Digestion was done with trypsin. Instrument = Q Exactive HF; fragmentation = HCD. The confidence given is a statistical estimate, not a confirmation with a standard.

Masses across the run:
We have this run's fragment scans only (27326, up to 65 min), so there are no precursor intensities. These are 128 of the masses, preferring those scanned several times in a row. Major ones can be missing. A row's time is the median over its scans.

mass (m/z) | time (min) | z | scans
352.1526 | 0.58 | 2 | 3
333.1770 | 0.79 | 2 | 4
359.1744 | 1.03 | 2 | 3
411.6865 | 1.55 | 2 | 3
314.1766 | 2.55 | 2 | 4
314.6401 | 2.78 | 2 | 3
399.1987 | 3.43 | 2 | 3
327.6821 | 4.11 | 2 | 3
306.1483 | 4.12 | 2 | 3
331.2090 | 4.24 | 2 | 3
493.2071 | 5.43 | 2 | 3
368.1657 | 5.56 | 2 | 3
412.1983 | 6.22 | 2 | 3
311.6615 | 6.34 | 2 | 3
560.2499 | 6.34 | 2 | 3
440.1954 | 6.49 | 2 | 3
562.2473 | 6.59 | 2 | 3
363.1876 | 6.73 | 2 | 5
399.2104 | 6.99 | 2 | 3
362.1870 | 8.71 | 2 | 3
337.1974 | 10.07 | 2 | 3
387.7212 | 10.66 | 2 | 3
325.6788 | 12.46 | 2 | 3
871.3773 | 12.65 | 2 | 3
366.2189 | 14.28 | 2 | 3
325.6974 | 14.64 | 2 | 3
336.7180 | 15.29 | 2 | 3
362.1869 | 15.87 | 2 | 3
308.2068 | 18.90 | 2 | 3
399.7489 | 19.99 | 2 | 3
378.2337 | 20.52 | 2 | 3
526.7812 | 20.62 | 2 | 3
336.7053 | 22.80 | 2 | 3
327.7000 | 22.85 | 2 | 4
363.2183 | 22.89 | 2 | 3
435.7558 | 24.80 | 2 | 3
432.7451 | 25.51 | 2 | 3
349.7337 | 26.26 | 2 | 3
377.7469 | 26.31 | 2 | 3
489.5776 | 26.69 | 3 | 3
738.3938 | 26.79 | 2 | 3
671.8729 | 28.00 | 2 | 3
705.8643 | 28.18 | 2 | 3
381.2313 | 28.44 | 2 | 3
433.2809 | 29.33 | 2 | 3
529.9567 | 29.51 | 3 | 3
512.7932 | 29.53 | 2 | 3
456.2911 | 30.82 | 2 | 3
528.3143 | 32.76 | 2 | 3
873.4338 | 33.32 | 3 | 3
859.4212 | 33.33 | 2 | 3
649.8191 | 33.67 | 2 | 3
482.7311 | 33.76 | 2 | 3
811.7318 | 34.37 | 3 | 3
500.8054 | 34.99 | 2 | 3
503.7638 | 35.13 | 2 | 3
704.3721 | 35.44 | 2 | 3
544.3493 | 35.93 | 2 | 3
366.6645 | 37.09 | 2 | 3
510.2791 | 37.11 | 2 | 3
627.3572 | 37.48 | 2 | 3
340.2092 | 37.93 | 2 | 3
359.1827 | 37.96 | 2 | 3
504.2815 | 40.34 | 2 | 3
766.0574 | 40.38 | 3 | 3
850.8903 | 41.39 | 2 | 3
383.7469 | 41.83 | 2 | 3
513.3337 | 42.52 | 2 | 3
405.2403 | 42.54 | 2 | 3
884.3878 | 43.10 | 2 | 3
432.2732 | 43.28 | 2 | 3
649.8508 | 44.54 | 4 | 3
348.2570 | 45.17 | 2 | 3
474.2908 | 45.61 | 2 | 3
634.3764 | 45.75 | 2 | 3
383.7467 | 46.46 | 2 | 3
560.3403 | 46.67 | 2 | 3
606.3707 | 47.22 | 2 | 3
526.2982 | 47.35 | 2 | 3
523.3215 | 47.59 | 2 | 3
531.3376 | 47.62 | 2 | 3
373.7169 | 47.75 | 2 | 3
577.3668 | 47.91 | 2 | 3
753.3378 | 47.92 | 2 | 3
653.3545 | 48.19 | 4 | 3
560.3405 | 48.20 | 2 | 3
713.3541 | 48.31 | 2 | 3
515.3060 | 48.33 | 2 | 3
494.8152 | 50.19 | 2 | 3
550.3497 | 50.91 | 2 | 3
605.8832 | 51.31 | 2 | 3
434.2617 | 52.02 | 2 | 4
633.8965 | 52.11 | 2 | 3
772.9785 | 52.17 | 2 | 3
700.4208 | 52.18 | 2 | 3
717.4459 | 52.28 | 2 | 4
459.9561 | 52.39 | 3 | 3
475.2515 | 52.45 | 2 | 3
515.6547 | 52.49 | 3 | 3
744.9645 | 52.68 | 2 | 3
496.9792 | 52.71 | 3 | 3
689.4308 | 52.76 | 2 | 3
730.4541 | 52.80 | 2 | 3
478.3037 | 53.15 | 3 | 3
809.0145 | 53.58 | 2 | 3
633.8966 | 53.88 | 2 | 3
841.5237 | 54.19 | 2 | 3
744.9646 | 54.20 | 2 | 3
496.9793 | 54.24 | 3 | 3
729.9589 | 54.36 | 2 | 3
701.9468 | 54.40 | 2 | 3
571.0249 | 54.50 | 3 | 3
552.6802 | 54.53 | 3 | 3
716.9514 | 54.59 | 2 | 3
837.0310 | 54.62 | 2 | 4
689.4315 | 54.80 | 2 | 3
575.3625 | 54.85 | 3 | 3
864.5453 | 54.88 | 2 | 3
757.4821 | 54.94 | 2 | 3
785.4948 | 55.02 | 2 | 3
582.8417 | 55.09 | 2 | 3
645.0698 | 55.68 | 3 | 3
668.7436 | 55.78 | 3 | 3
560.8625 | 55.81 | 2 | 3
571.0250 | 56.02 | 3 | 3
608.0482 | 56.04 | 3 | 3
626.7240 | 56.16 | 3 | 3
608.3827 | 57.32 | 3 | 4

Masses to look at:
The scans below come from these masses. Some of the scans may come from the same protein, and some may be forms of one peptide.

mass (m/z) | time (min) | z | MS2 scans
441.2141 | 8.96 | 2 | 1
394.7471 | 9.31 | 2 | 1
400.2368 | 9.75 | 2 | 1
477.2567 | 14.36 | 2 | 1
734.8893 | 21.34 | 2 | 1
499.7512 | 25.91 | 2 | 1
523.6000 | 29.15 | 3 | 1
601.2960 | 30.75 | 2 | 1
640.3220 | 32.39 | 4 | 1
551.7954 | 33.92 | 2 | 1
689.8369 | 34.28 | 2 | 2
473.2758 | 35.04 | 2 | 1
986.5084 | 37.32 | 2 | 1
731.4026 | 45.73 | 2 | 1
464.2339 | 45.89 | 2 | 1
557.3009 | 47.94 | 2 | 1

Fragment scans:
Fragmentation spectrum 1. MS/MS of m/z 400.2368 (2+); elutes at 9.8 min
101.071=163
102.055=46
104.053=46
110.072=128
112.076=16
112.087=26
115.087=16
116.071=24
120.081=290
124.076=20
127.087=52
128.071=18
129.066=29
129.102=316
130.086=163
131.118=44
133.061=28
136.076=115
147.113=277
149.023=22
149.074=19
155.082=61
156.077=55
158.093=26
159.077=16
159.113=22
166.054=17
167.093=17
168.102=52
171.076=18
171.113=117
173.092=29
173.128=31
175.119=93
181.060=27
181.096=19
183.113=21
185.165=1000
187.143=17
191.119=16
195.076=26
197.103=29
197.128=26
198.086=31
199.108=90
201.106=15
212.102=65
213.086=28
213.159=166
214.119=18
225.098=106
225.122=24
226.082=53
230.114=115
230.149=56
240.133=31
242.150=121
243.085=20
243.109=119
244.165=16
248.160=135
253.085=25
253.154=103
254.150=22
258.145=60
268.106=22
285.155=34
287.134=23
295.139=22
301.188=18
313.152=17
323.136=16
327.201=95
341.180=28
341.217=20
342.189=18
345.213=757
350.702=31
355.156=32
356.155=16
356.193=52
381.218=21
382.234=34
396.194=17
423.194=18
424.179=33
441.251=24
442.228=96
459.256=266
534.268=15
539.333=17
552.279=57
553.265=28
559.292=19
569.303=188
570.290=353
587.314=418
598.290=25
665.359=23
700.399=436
Top candidate: VLQNPTK
Chance of being right: 99%
Interpreted peaks: a2 (185.165), y3 (345.213), y6 (700.399), y5 (587.314), y5-NH3 (570.290), y1-H2O (129.102), y1 (147.113), y4 (459.256), y5-H2O (569.303), b2 (213.159), imm(Q) (101.071), y1-NH3 (130.086), y2 (248.160), int(LQ) (242.150), int(QN) (243.109), int(PT-CO) (171.113), y4-NH3 (442.228), y3-H2O (327.201), int(PT) (199.108), int(NP) (212.102), y2-H2O (230.149), int(LQN) (356.193), y5-H2O++ (285.155), y6++ (350.702), int(NPT-H2O) (295.139), b3 (341.217), int(PT-H2O) (181.096), y6-NH3++ (342.189), int(NPT) (313.152)

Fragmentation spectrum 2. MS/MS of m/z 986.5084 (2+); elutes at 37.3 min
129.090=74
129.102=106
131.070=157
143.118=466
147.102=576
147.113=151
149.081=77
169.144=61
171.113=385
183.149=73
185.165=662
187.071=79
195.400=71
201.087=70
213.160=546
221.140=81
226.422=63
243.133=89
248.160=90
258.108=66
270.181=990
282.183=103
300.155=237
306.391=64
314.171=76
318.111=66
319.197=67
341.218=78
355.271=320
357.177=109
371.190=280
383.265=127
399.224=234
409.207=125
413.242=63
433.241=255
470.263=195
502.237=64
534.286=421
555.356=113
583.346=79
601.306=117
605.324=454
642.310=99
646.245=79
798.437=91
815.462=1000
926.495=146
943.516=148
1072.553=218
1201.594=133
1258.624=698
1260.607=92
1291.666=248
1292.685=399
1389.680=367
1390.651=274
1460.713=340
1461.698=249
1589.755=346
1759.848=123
Top candidate: IVGIEAMGEEQPIATNATK
Chance of being right: 99%
Interpreted peaks: y8 (815.462), b3 (270.181), y12 (1258.624), a2 (185.165), b2 (213.160), int(GI-CO) (143.118), y6 (605.324), y5 (534.286), int(GI) (171.113), y13 (1389.680), y15 (1589.755), y14 (1460.713), a4 (355.271), int(GIEA) (371.190), y4 (433.241), int(GIE) (300.155), int(VGIE) (399.224), y10 (1072.553), y1 (147.113), y9 (943.516), y9-NH3 (926.495), y11 (1201.594), b4 (383.265), y17 (1759.848), y11++ (601.306), y1-H2O (129.102), int(PIA) (282.183), y8-NH3 (798.437), y2 (248.160), int(IE) (243.133), int(GE) (187.071), b6 (583.346), int(IEA) (314.171), int(EA) (201.087), y3 (319.197), int(MGE) (318.111), int(EQ) (258.108)

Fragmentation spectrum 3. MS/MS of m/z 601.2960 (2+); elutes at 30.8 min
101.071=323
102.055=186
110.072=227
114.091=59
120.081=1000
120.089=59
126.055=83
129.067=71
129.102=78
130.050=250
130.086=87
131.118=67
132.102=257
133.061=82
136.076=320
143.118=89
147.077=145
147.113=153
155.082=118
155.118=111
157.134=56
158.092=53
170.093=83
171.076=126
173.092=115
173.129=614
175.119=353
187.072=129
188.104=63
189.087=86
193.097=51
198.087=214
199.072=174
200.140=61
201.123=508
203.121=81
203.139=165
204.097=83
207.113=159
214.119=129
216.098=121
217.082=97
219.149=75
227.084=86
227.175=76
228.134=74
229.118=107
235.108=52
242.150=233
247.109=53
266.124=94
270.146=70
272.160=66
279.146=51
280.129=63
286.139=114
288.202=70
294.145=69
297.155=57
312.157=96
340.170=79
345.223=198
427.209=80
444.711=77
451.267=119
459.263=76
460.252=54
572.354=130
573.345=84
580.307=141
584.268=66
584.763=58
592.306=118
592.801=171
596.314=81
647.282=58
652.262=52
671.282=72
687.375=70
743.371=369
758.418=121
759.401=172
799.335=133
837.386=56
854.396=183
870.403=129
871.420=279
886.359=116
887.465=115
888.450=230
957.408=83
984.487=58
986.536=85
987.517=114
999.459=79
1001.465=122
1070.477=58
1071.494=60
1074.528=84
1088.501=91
Top candidate: LSFEEHQQAL
Chance of being right: 90%
Other contenders: ESLQYEYIR selected as M+1 [5%]
Interpreted peaks (top candidate): imm(F) (120.081), a2 (173.129), b2 (201.123), imm(Q) (101.071), y1 (132.102), imm(H) (110.072), imm(E) (102.055), y7 (854.396), y2 (203.139), y8 (1001.465), y9 (1088.501), y5 (596.314), b8 (999.459), y4 (459.263), y1-H2O (114.091), b9 (1070.477)

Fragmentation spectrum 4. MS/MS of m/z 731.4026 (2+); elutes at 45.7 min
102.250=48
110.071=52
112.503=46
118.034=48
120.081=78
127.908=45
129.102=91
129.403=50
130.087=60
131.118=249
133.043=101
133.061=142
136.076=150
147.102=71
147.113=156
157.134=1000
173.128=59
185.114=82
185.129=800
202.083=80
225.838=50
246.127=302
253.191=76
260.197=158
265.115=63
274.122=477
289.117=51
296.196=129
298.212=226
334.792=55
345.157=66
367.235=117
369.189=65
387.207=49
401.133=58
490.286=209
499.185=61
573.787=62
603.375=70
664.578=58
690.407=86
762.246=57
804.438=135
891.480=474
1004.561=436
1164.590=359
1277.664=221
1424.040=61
Top candidate: AILC(+57.02)LSNSITELK
Chance of being right: 99%
Interpreted peaks: a2 (157.134), b2 (185.129), int(LC(+57.02)) (274.122), y8 (891.480), y9 (1004.561), y10 (1164.590), int(LC(+57.02)-CO) (246.127), b3 (298.212), y11 (1277.664), y4 (490.286), y2 (260.197), y1 (147.113), y7 (804.438), imm(C(cam)) (133.043), y1-H2O (129.102), y6 (690.407), int(SN) (202.083), y5 (603.375), y1-NH3 (130.087), int(SNS) (289.117), int(ILC(+57.02)) (387.207)

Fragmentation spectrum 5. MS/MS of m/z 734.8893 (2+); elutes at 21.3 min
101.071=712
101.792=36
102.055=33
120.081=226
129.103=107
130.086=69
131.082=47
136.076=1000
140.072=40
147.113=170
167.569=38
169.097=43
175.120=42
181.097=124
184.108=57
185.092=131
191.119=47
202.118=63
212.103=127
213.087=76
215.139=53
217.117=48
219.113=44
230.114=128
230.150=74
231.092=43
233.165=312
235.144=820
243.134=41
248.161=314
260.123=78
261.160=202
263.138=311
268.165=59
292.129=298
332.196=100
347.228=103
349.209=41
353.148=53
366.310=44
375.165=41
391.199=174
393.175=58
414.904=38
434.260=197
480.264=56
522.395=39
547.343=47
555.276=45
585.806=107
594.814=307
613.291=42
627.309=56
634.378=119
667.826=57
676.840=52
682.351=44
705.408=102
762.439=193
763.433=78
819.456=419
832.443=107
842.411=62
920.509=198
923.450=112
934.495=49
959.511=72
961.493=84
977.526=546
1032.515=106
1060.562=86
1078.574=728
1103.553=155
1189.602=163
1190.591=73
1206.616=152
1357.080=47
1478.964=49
Top candidate: VYQTGTGGASLSVTK
Chance of being right: 90%
Interpreted peaks: imm(Y) (136.076), a2 (235.144), y12 (1078.574), imm(Q) (101.071), y11 (977.526), y9 (819.456), y2 (248.161), b2 (263.138), y13-H2O++ (594.814), int(YQ) (292.129), y10 (920.509), y4 (434.260), y8 (762.439), b3 (391.199), y1 (147.113), y13-NH3 (1189.602), y13 (1206.616), int(QT) (230.114), int(QT-H2O) (212.103), y6 (634.378), y1-H2O (129.103), y3 (347.228), y7 (705.408), y12-H2O (1060.562), int(TGT) (260.123), y2-H2O (230.150), y11-H2O (959.511), y1-NH3 (130.086), int(QT-CO) (202.118), int(YQT) (393.175), y11-H2O++ (480.264), y14-NH3++ (676.840), y5 (547.343), int(YQT-H2O) (375.165)

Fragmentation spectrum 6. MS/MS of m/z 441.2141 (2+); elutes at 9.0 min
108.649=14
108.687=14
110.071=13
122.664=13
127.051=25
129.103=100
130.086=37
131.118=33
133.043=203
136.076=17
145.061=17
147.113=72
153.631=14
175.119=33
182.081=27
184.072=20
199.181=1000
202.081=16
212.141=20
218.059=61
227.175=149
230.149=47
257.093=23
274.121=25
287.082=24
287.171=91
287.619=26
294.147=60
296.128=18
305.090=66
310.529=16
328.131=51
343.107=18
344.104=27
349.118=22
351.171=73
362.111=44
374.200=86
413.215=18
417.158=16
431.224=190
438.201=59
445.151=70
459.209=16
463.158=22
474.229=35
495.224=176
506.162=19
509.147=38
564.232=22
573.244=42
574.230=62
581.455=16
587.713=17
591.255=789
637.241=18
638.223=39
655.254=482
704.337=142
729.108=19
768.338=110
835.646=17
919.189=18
Top candidate: IIC(+57.02)GSGM(+15.99)K
Chance of being right: 99%
Interpreted peaks: a2 (199.181), y6-CH4SO (591.255), y6 (655.254), imm(C(cam)) (133.043), y5-CH4SO (431.224), y5 (495.224), b2 (227.175), y7-CH4SO (704.337), y7 (768.338), y1-H2O (129.103), y3-CH4SO (287.171), y4-CH4SO (374.200), y3 (351.171), y1 (147.113), int(C(+57.02)GS) (305.090), int(C(+57.02)G) (218.059), y2 (294.147), y4 (438.201), y6++ (328.131), y2-CH4SO (230.149), int(C(+57.02)GSG) (362.111), y6-NH3 (638.223), y1-NH3 (130.086), int(GS-H2O) (127.051), int(IC(+57.02)) (274.121), int(C(+57.02)GS-H2O) (287.082), int(GSGM(+15.99)) (349.118), int(GSG-H2O) (184.072), y6-H2O (637.241), int(GS) (145.061), int(GSG) (202.081)

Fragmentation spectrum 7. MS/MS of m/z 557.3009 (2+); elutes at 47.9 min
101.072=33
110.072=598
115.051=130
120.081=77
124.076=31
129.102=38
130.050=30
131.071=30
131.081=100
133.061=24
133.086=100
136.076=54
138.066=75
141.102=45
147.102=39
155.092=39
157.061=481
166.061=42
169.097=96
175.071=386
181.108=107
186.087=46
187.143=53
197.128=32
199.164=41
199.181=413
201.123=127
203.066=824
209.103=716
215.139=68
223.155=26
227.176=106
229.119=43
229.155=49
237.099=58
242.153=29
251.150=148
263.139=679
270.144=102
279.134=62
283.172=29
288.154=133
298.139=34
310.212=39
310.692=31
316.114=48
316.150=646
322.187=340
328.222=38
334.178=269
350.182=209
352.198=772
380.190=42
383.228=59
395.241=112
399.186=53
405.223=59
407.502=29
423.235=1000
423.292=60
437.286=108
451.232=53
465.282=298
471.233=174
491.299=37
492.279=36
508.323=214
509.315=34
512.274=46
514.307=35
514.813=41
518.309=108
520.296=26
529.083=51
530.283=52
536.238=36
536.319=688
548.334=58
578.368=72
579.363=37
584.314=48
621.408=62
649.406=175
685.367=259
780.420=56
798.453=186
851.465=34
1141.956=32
Top candidate: SDIITLHAPF
Chance of being right: 99%
Interpreted peaks: int(TLHA) (423.235), b2 (203.066), int(TLH) (352.198), y2 (263.139), b3 (316.150), imm(H) (110.072), a2 (175.071), int(LHA) (322.187), int(ITLH) (465.282), y3 (334.178), y6 (685.367), y7 (798.453), y4 (471.233), a3 (288.154), imm(F) (120.081), b7 (780.420), b5 (530.283), y5 (584.314), b5-H2O (512.274), int(IIT-H2O) (310.212), int(IIT) (328.222), b8 (851.465), b3-H2O (298.139)

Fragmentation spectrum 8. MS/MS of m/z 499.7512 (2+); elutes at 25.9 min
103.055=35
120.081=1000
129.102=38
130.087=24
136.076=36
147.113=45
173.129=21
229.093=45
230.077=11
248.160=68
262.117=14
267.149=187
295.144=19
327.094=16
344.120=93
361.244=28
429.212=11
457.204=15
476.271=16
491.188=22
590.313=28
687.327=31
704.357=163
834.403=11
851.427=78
Top candidate: FFNNDITK
Chance of being right: 99%
Interpreted peaks: imm(F) (120.081), a2 (267.149), y6 (704.357), int(NND) (344.120), y7 (851.427), y2 (248.160), y1 (147.113), int(NN) (229.093), y1-H2O (129.102), y6-NH3 (687.327), y5 (590.313), y3 (361.244), y1-NH3 (130.087), int(FNND) (491.188), b2 (295.144), y4 (476.271), int(NNDI) (457.204), int(FN) (262.117), y7-NH3 (834.403), int(ND) (230.077)

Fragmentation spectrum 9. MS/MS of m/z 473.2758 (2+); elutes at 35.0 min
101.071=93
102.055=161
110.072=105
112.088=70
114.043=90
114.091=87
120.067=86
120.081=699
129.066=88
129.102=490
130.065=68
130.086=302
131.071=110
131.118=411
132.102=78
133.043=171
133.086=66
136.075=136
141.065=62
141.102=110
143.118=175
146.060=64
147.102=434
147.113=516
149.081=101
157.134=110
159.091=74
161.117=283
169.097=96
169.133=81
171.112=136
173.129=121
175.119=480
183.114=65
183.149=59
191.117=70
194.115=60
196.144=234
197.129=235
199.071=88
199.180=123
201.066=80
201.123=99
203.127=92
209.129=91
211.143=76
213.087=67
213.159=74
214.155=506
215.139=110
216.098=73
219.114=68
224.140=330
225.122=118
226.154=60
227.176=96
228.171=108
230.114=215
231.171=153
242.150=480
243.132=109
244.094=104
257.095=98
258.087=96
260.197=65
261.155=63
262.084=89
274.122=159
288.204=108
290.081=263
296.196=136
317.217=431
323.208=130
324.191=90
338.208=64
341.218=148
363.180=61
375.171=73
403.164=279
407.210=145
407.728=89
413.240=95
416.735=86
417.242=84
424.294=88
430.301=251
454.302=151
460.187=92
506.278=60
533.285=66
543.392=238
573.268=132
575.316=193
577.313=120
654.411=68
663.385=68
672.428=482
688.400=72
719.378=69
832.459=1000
Top candidate: IC(+57.02)EILGIK
Chance of being right: 99%
Interpreted peaks: y7 (832.459), y1 (147.113), y1-H2O (129.102), y6 (672.428), y3 (317.217), y1-NH3 (130.086), b3 (403.164), y4 (430.301), y5 (543.392), imm(C(cam)) (133.043), imm(E) (102.055), b2 (274.122), int(EILG) (413.240), y7-H2O++ (407.728), y7++ (416.735), a3 (375.171), y6-H2O (654.411), y2 (260.197)

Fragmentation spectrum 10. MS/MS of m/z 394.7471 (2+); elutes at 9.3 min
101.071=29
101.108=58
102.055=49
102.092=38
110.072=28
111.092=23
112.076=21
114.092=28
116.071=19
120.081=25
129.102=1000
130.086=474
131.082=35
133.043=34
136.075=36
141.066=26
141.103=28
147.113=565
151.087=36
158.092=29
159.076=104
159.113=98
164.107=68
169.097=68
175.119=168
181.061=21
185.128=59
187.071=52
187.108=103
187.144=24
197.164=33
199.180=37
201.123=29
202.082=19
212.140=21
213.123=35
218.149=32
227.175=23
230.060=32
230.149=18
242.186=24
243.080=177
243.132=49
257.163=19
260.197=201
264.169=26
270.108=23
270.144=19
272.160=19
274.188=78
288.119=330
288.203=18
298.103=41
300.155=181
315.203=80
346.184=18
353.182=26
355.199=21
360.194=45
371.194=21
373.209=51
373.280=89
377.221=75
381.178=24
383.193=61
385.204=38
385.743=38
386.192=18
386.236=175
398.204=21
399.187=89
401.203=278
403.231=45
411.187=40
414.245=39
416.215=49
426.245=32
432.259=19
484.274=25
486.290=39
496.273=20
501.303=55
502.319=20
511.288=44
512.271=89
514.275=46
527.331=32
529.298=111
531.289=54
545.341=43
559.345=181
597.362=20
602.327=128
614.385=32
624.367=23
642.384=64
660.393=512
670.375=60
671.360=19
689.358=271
Top candidate: KTGELIK
Chance of being right: 99%
Interpreted peaks: y1-H2O (129.102), y1 (147.113), y6 (660.393), y1-NH3 (130.086), int(TGE) (288.119), int(TGEL) (401.203), y2 (260.197), y5 (559.345), int(GEL) (300.155), prec-NH3++ (386.236), b5 (529.298), y3 (373.280), b4-NH3 (399.187), b5-NH3 (512.271), b6 (642.384), a1 (101.108), a5 (501.303), imm(E) (102.055), b4 (416.215), b5-H2O (511.288), prec-H2O++ (385.743), b2-NH3 (213.123), a6 (614.385), y2-H2O (242.186), b6-H2O (624.367), int(TGE-H2O) (270.108), b2-H2O (212.140), b4-H2O (398.204), y4 (502.319), b3-NH3 (270.144), b2 (230.149)

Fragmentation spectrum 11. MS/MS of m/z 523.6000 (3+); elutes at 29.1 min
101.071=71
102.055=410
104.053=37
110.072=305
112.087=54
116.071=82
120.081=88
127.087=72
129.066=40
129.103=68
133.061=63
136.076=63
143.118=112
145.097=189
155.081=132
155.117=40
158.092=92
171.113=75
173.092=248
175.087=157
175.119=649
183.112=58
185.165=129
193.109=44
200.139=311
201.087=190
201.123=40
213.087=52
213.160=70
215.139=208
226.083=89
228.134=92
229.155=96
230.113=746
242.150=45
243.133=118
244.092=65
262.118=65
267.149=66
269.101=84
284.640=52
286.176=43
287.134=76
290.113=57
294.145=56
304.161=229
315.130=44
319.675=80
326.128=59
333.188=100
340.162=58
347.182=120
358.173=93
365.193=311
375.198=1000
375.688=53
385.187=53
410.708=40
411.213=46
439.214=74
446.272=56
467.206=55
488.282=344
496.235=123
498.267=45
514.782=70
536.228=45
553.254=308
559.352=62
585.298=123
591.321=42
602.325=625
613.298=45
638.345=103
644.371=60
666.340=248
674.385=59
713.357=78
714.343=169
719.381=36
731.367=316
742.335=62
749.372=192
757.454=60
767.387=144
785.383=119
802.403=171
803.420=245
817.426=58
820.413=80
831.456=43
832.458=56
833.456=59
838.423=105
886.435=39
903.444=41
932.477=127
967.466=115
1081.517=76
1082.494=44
Top candidate: NIHMGITAENIAER
Chance of being right: 99%
Interpreted peaks: y3 (375.198), y1 (175.119), y5 (602.325), imm(E) (102.055), y4 (488.282), y6 (731.367), a2 (200.139), b3 (365.193), b5 (553.254), imm(H) (110.072), int(TA) (173.092), b6 (666.340), y2 (304.161), int(IT) (215.139), b7-H2O (749.372), int(AE) (201.087), int(TA-CO) (145.097), y7 (802.403), y6-NH3 (714.343), b7 (767.387), int(TA-H2O) (155.081), b4 (496.235), y5-NH3 (585.298), b3-H2O (347.182), y7-NH3 (785.383), b9 (967.466), int(GI-CO) (143.118), b8 (838.423), a6 (638.345), y3-NH3 (358.173), y1-NH3 (158.092), b2 (228.134), int(EN-H2O) (226.083), b8-H2O (820.413), y6-H2O (713.357), y2-NH3 (287.134), b10 (1081.517), int(GI) (171.113), int(IHMG) (439.214), int(EN) (244.092), int(HMG) (326.128), imm(R-NH3) (112.087), b5-NH3 (536.228), int(AEN) (315.130), int(ITA) (286.176), b8-H2O++ (410.708), imm(M) (104.053)

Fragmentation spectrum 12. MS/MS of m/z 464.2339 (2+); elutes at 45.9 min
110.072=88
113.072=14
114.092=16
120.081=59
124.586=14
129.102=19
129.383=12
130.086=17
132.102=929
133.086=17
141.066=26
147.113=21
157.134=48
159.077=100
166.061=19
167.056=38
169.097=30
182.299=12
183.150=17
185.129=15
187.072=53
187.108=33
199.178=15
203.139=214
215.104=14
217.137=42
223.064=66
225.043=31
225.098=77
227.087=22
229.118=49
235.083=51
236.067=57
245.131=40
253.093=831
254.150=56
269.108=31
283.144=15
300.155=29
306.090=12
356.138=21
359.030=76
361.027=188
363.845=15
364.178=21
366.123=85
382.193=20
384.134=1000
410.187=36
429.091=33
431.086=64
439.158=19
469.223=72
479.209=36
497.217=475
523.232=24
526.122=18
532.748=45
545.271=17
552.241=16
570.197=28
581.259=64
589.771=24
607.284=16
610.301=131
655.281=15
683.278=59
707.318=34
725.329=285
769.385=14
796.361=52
Top candidate: DHMILDAL
Chance of being right: 99%
Interpreted peaks: b3 (384.134), y1 (132.102), b2 (253.093), b4 (497.217), b6 (725.329), y2 (203.139), b5 (610.301), int(DA-CO) (159.077), imm(H) (110.072), b3-H2O (366.123), a2 (225.098), a4 (469.223), int(DA) (187.072), b7 (796.361), b2-H2O (235.083), int(LD) (229.118), int(MI-CO) (217.137), int(MI) (245.131), b4-H2O (479.209), b6-H2O (707.318), int(HM) (269.108), y3-H2O (300.155), a3 (356.138), int(HMI) (382.193), y1-H2O (114.092), y2-H2O (185.129)

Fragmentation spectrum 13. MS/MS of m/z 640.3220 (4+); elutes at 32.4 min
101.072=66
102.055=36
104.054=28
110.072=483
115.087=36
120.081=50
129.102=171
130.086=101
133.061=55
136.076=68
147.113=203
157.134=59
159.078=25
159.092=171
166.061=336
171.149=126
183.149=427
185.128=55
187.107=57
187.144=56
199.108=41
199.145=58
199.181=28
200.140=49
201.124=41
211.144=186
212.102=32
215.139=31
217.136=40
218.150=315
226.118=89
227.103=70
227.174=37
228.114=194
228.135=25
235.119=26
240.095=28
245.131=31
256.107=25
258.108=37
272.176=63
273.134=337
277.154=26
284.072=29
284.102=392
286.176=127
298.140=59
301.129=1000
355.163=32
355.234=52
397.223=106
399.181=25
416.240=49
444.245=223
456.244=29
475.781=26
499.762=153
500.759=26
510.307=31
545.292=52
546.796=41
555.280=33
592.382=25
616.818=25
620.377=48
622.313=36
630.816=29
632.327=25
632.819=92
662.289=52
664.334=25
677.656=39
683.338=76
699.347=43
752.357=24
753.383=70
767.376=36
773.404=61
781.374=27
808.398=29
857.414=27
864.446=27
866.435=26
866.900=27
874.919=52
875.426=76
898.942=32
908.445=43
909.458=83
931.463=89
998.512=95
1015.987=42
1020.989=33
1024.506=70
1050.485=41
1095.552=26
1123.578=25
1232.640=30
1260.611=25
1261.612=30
Top candidate: YHPIWLNTHFNHPQEVTPEAK
Chance of being right: 99%
Interpreted peaks: b2 (301.129), imm(H) (110.072), int(PI-CO) (183.149), a2 (273.134), y2 (218.150), y4 (444.245), y1 (147.113), int(PI) (211.144), y1-H2O (129.102), imm(W) (159.092), y9++ (499.762), int(PIW) (397.223), y1-NH3 (130.086), y9 (998.512), int(PQ) (226.118), y16++ (931.463), y15++ 13C (875.426), y17+++ (683.338), y17++ (1024.506), int(PE) (227.103), y19+++ (753.383), imm(Y) (136.076), imm(Q) (101.072), y7 (773.404), int(PEA) (298.140), y15++ (874.919), y5 (545.292), imm(F) (120.081), y2-H2O (200.140), y17-NH3++ (1015.987), int(TP) (199.108), y2-NH3 (201.124), int(QE) (258.108), y13++ (767.376), imm(E) (102.055), int(PQEVT) (555.280), int(PQE) (355.163), int(PIWL) (510.307), int(QE-H2O) (240.095), int(HP) (235.119), int(LN) (228.135)

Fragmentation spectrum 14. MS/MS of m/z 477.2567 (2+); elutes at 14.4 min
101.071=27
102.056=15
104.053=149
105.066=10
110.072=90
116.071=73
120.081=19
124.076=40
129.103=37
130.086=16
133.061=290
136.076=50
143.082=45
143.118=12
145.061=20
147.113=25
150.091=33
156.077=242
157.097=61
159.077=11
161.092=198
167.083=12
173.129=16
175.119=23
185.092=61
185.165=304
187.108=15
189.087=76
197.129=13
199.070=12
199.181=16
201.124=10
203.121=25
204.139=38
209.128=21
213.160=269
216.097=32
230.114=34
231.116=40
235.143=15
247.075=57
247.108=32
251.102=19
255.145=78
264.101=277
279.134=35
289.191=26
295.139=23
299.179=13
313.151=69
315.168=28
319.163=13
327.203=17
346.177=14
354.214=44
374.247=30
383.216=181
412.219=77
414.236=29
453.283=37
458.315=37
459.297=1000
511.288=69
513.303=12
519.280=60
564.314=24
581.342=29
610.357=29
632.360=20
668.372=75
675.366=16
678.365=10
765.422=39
Top candidate: TSPSQVVVH
Chance of being right: 99%
Interpreted peaks: y1 (156.077), a2 (161.092), y7++ (383.216), imm(H) (110.072), y2 (255.145), int(PSQV) (412.219), b2 (189.087), y6 (668.372), int(PSQ) (313.151), int(PSQVV) (511.288), y3 (354.214), y7 (765.422), y4 (453.283), int(PSQVVV) (610.357), int(SQVV) (414.236), y5 (581.342), int(SQV) (315.168), imm(Q) (101.071), y5-NH3 (564.314), int(PSQ-H2O) (295.139), int(QVV) (327.203)

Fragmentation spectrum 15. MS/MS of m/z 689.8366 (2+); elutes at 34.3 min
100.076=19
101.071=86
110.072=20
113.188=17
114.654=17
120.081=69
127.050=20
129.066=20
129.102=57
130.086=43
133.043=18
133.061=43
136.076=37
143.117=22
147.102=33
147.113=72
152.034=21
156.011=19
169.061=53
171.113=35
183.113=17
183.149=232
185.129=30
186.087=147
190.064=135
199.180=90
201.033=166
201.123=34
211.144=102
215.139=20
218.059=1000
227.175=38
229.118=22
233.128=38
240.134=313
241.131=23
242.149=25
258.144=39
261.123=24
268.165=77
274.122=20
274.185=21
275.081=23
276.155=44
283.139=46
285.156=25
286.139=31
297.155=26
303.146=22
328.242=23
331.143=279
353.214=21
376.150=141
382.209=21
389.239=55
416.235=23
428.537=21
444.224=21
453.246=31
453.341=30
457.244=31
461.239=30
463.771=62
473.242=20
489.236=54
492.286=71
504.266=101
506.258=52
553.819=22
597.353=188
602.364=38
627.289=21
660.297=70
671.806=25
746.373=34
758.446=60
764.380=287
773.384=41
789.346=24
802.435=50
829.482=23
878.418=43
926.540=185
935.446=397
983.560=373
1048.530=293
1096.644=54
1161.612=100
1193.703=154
Top candidate: GC(+57.02)IIGNPYDIEK
Chance of being right: 99%
Interpreted peaks: b2 (218.059), y8 (935.446), y9 (1048.530), y6 (764.380), b3 (331.143), int(PYD) (376.150), a2 (190.064), y4 (504.266), y10 (1161.612), int(II-CO) (199.180), y1 (147.113), y1-H2O (129.102), y3 (389.239), int(PYDI) (489.236), y2 (276.155), y1-NH3 (130.086), y7 (878.418), y2-H2O (258.144), int(II) (227.175), int(PY-CO) (233.128), imm(Y) (136.076), int(IG) (171.113), int(DI-CO) (201.123), y6-H2O (746.373), int(IGN) (285.156), int(PY) (261.123), a4 (416.235), a3 (303.146), int(IG-CO) (143.117), int(DI) (229.118), b4 (444.224), int(IGNP) (382.209), int(C(+57.02)I) (274.122), imm(C(cam)) (133.043)

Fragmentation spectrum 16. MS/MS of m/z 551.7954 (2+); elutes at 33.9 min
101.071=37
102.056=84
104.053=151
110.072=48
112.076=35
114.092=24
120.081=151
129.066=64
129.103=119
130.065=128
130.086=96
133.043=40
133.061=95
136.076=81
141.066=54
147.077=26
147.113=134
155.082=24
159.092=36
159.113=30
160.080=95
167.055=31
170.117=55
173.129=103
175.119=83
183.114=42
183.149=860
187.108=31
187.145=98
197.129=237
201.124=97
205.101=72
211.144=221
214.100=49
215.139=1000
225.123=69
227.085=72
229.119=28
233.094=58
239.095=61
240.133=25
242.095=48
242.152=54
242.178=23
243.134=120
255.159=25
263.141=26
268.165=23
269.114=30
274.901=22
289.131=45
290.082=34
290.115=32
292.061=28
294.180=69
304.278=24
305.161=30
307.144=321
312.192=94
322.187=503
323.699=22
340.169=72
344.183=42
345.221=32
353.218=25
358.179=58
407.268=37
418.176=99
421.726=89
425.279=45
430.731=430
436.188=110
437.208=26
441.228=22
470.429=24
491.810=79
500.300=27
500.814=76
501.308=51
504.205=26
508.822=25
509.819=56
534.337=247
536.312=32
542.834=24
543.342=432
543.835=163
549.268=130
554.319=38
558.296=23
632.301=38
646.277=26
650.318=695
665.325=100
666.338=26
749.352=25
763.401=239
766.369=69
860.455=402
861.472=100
Top candidate: ELPITLEC(+57.02)K
Chance of being right: 99%
Interpreted peaks: a2 (215.139), y5 (650.318), y7++ (430.731), y7 (860.455), y2 (307.144), y6 (763.401), y1 (147.113), y4 (549.268), b2 (243.134), y1-H2O (129.103), y3 (436.188), y3-H2O (418.176), y1-NH3 (130.086), a3 (312.192), y7-H2O++ (421.726), a1 (102.056), b2-H2O (225.123), int(LPIT) (425.279), y2-H2O (289.131), int(TLE) (344.183), imm(C(cam)) (133.043), y5-H2O (632.301), b5 (554.319), y2-NH3 (290.115), b5-H2O (536.312)

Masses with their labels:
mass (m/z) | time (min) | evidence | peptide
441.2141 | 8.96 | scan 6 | IIC(+57.02)GSGM(+15.99)K
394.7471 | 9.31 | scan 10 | KTGELIK
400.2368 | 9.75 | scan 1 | VLQNPTK
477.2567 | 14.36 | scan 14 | TSPSQVVVH
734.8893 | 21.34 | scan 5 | VYQTGTGGASLSVTK
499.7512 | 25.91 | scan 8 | FFNNDITK
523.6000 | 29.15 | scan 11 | NIHMGITAENIAER
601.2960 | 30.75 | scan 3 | LSFEEHQQAL
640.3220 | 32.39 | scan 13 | YHPIWLNTHFNHPQEVTPEAK
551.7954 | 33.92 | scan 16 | ELPITLEC(+57.02)K
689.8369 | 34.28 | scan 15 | GC(+57.02)IIGNPYDIEK
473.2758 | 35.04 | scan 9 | IC(+57.02)EILGIK
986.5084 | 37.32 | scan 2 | IVGIEAMGEEQPIATNATK
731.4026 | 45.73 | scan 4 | AILC(+57.02)LSNSITELK
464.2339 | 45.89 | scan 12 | DHMILDAL
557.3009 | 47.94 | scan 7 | SDIITLHAPF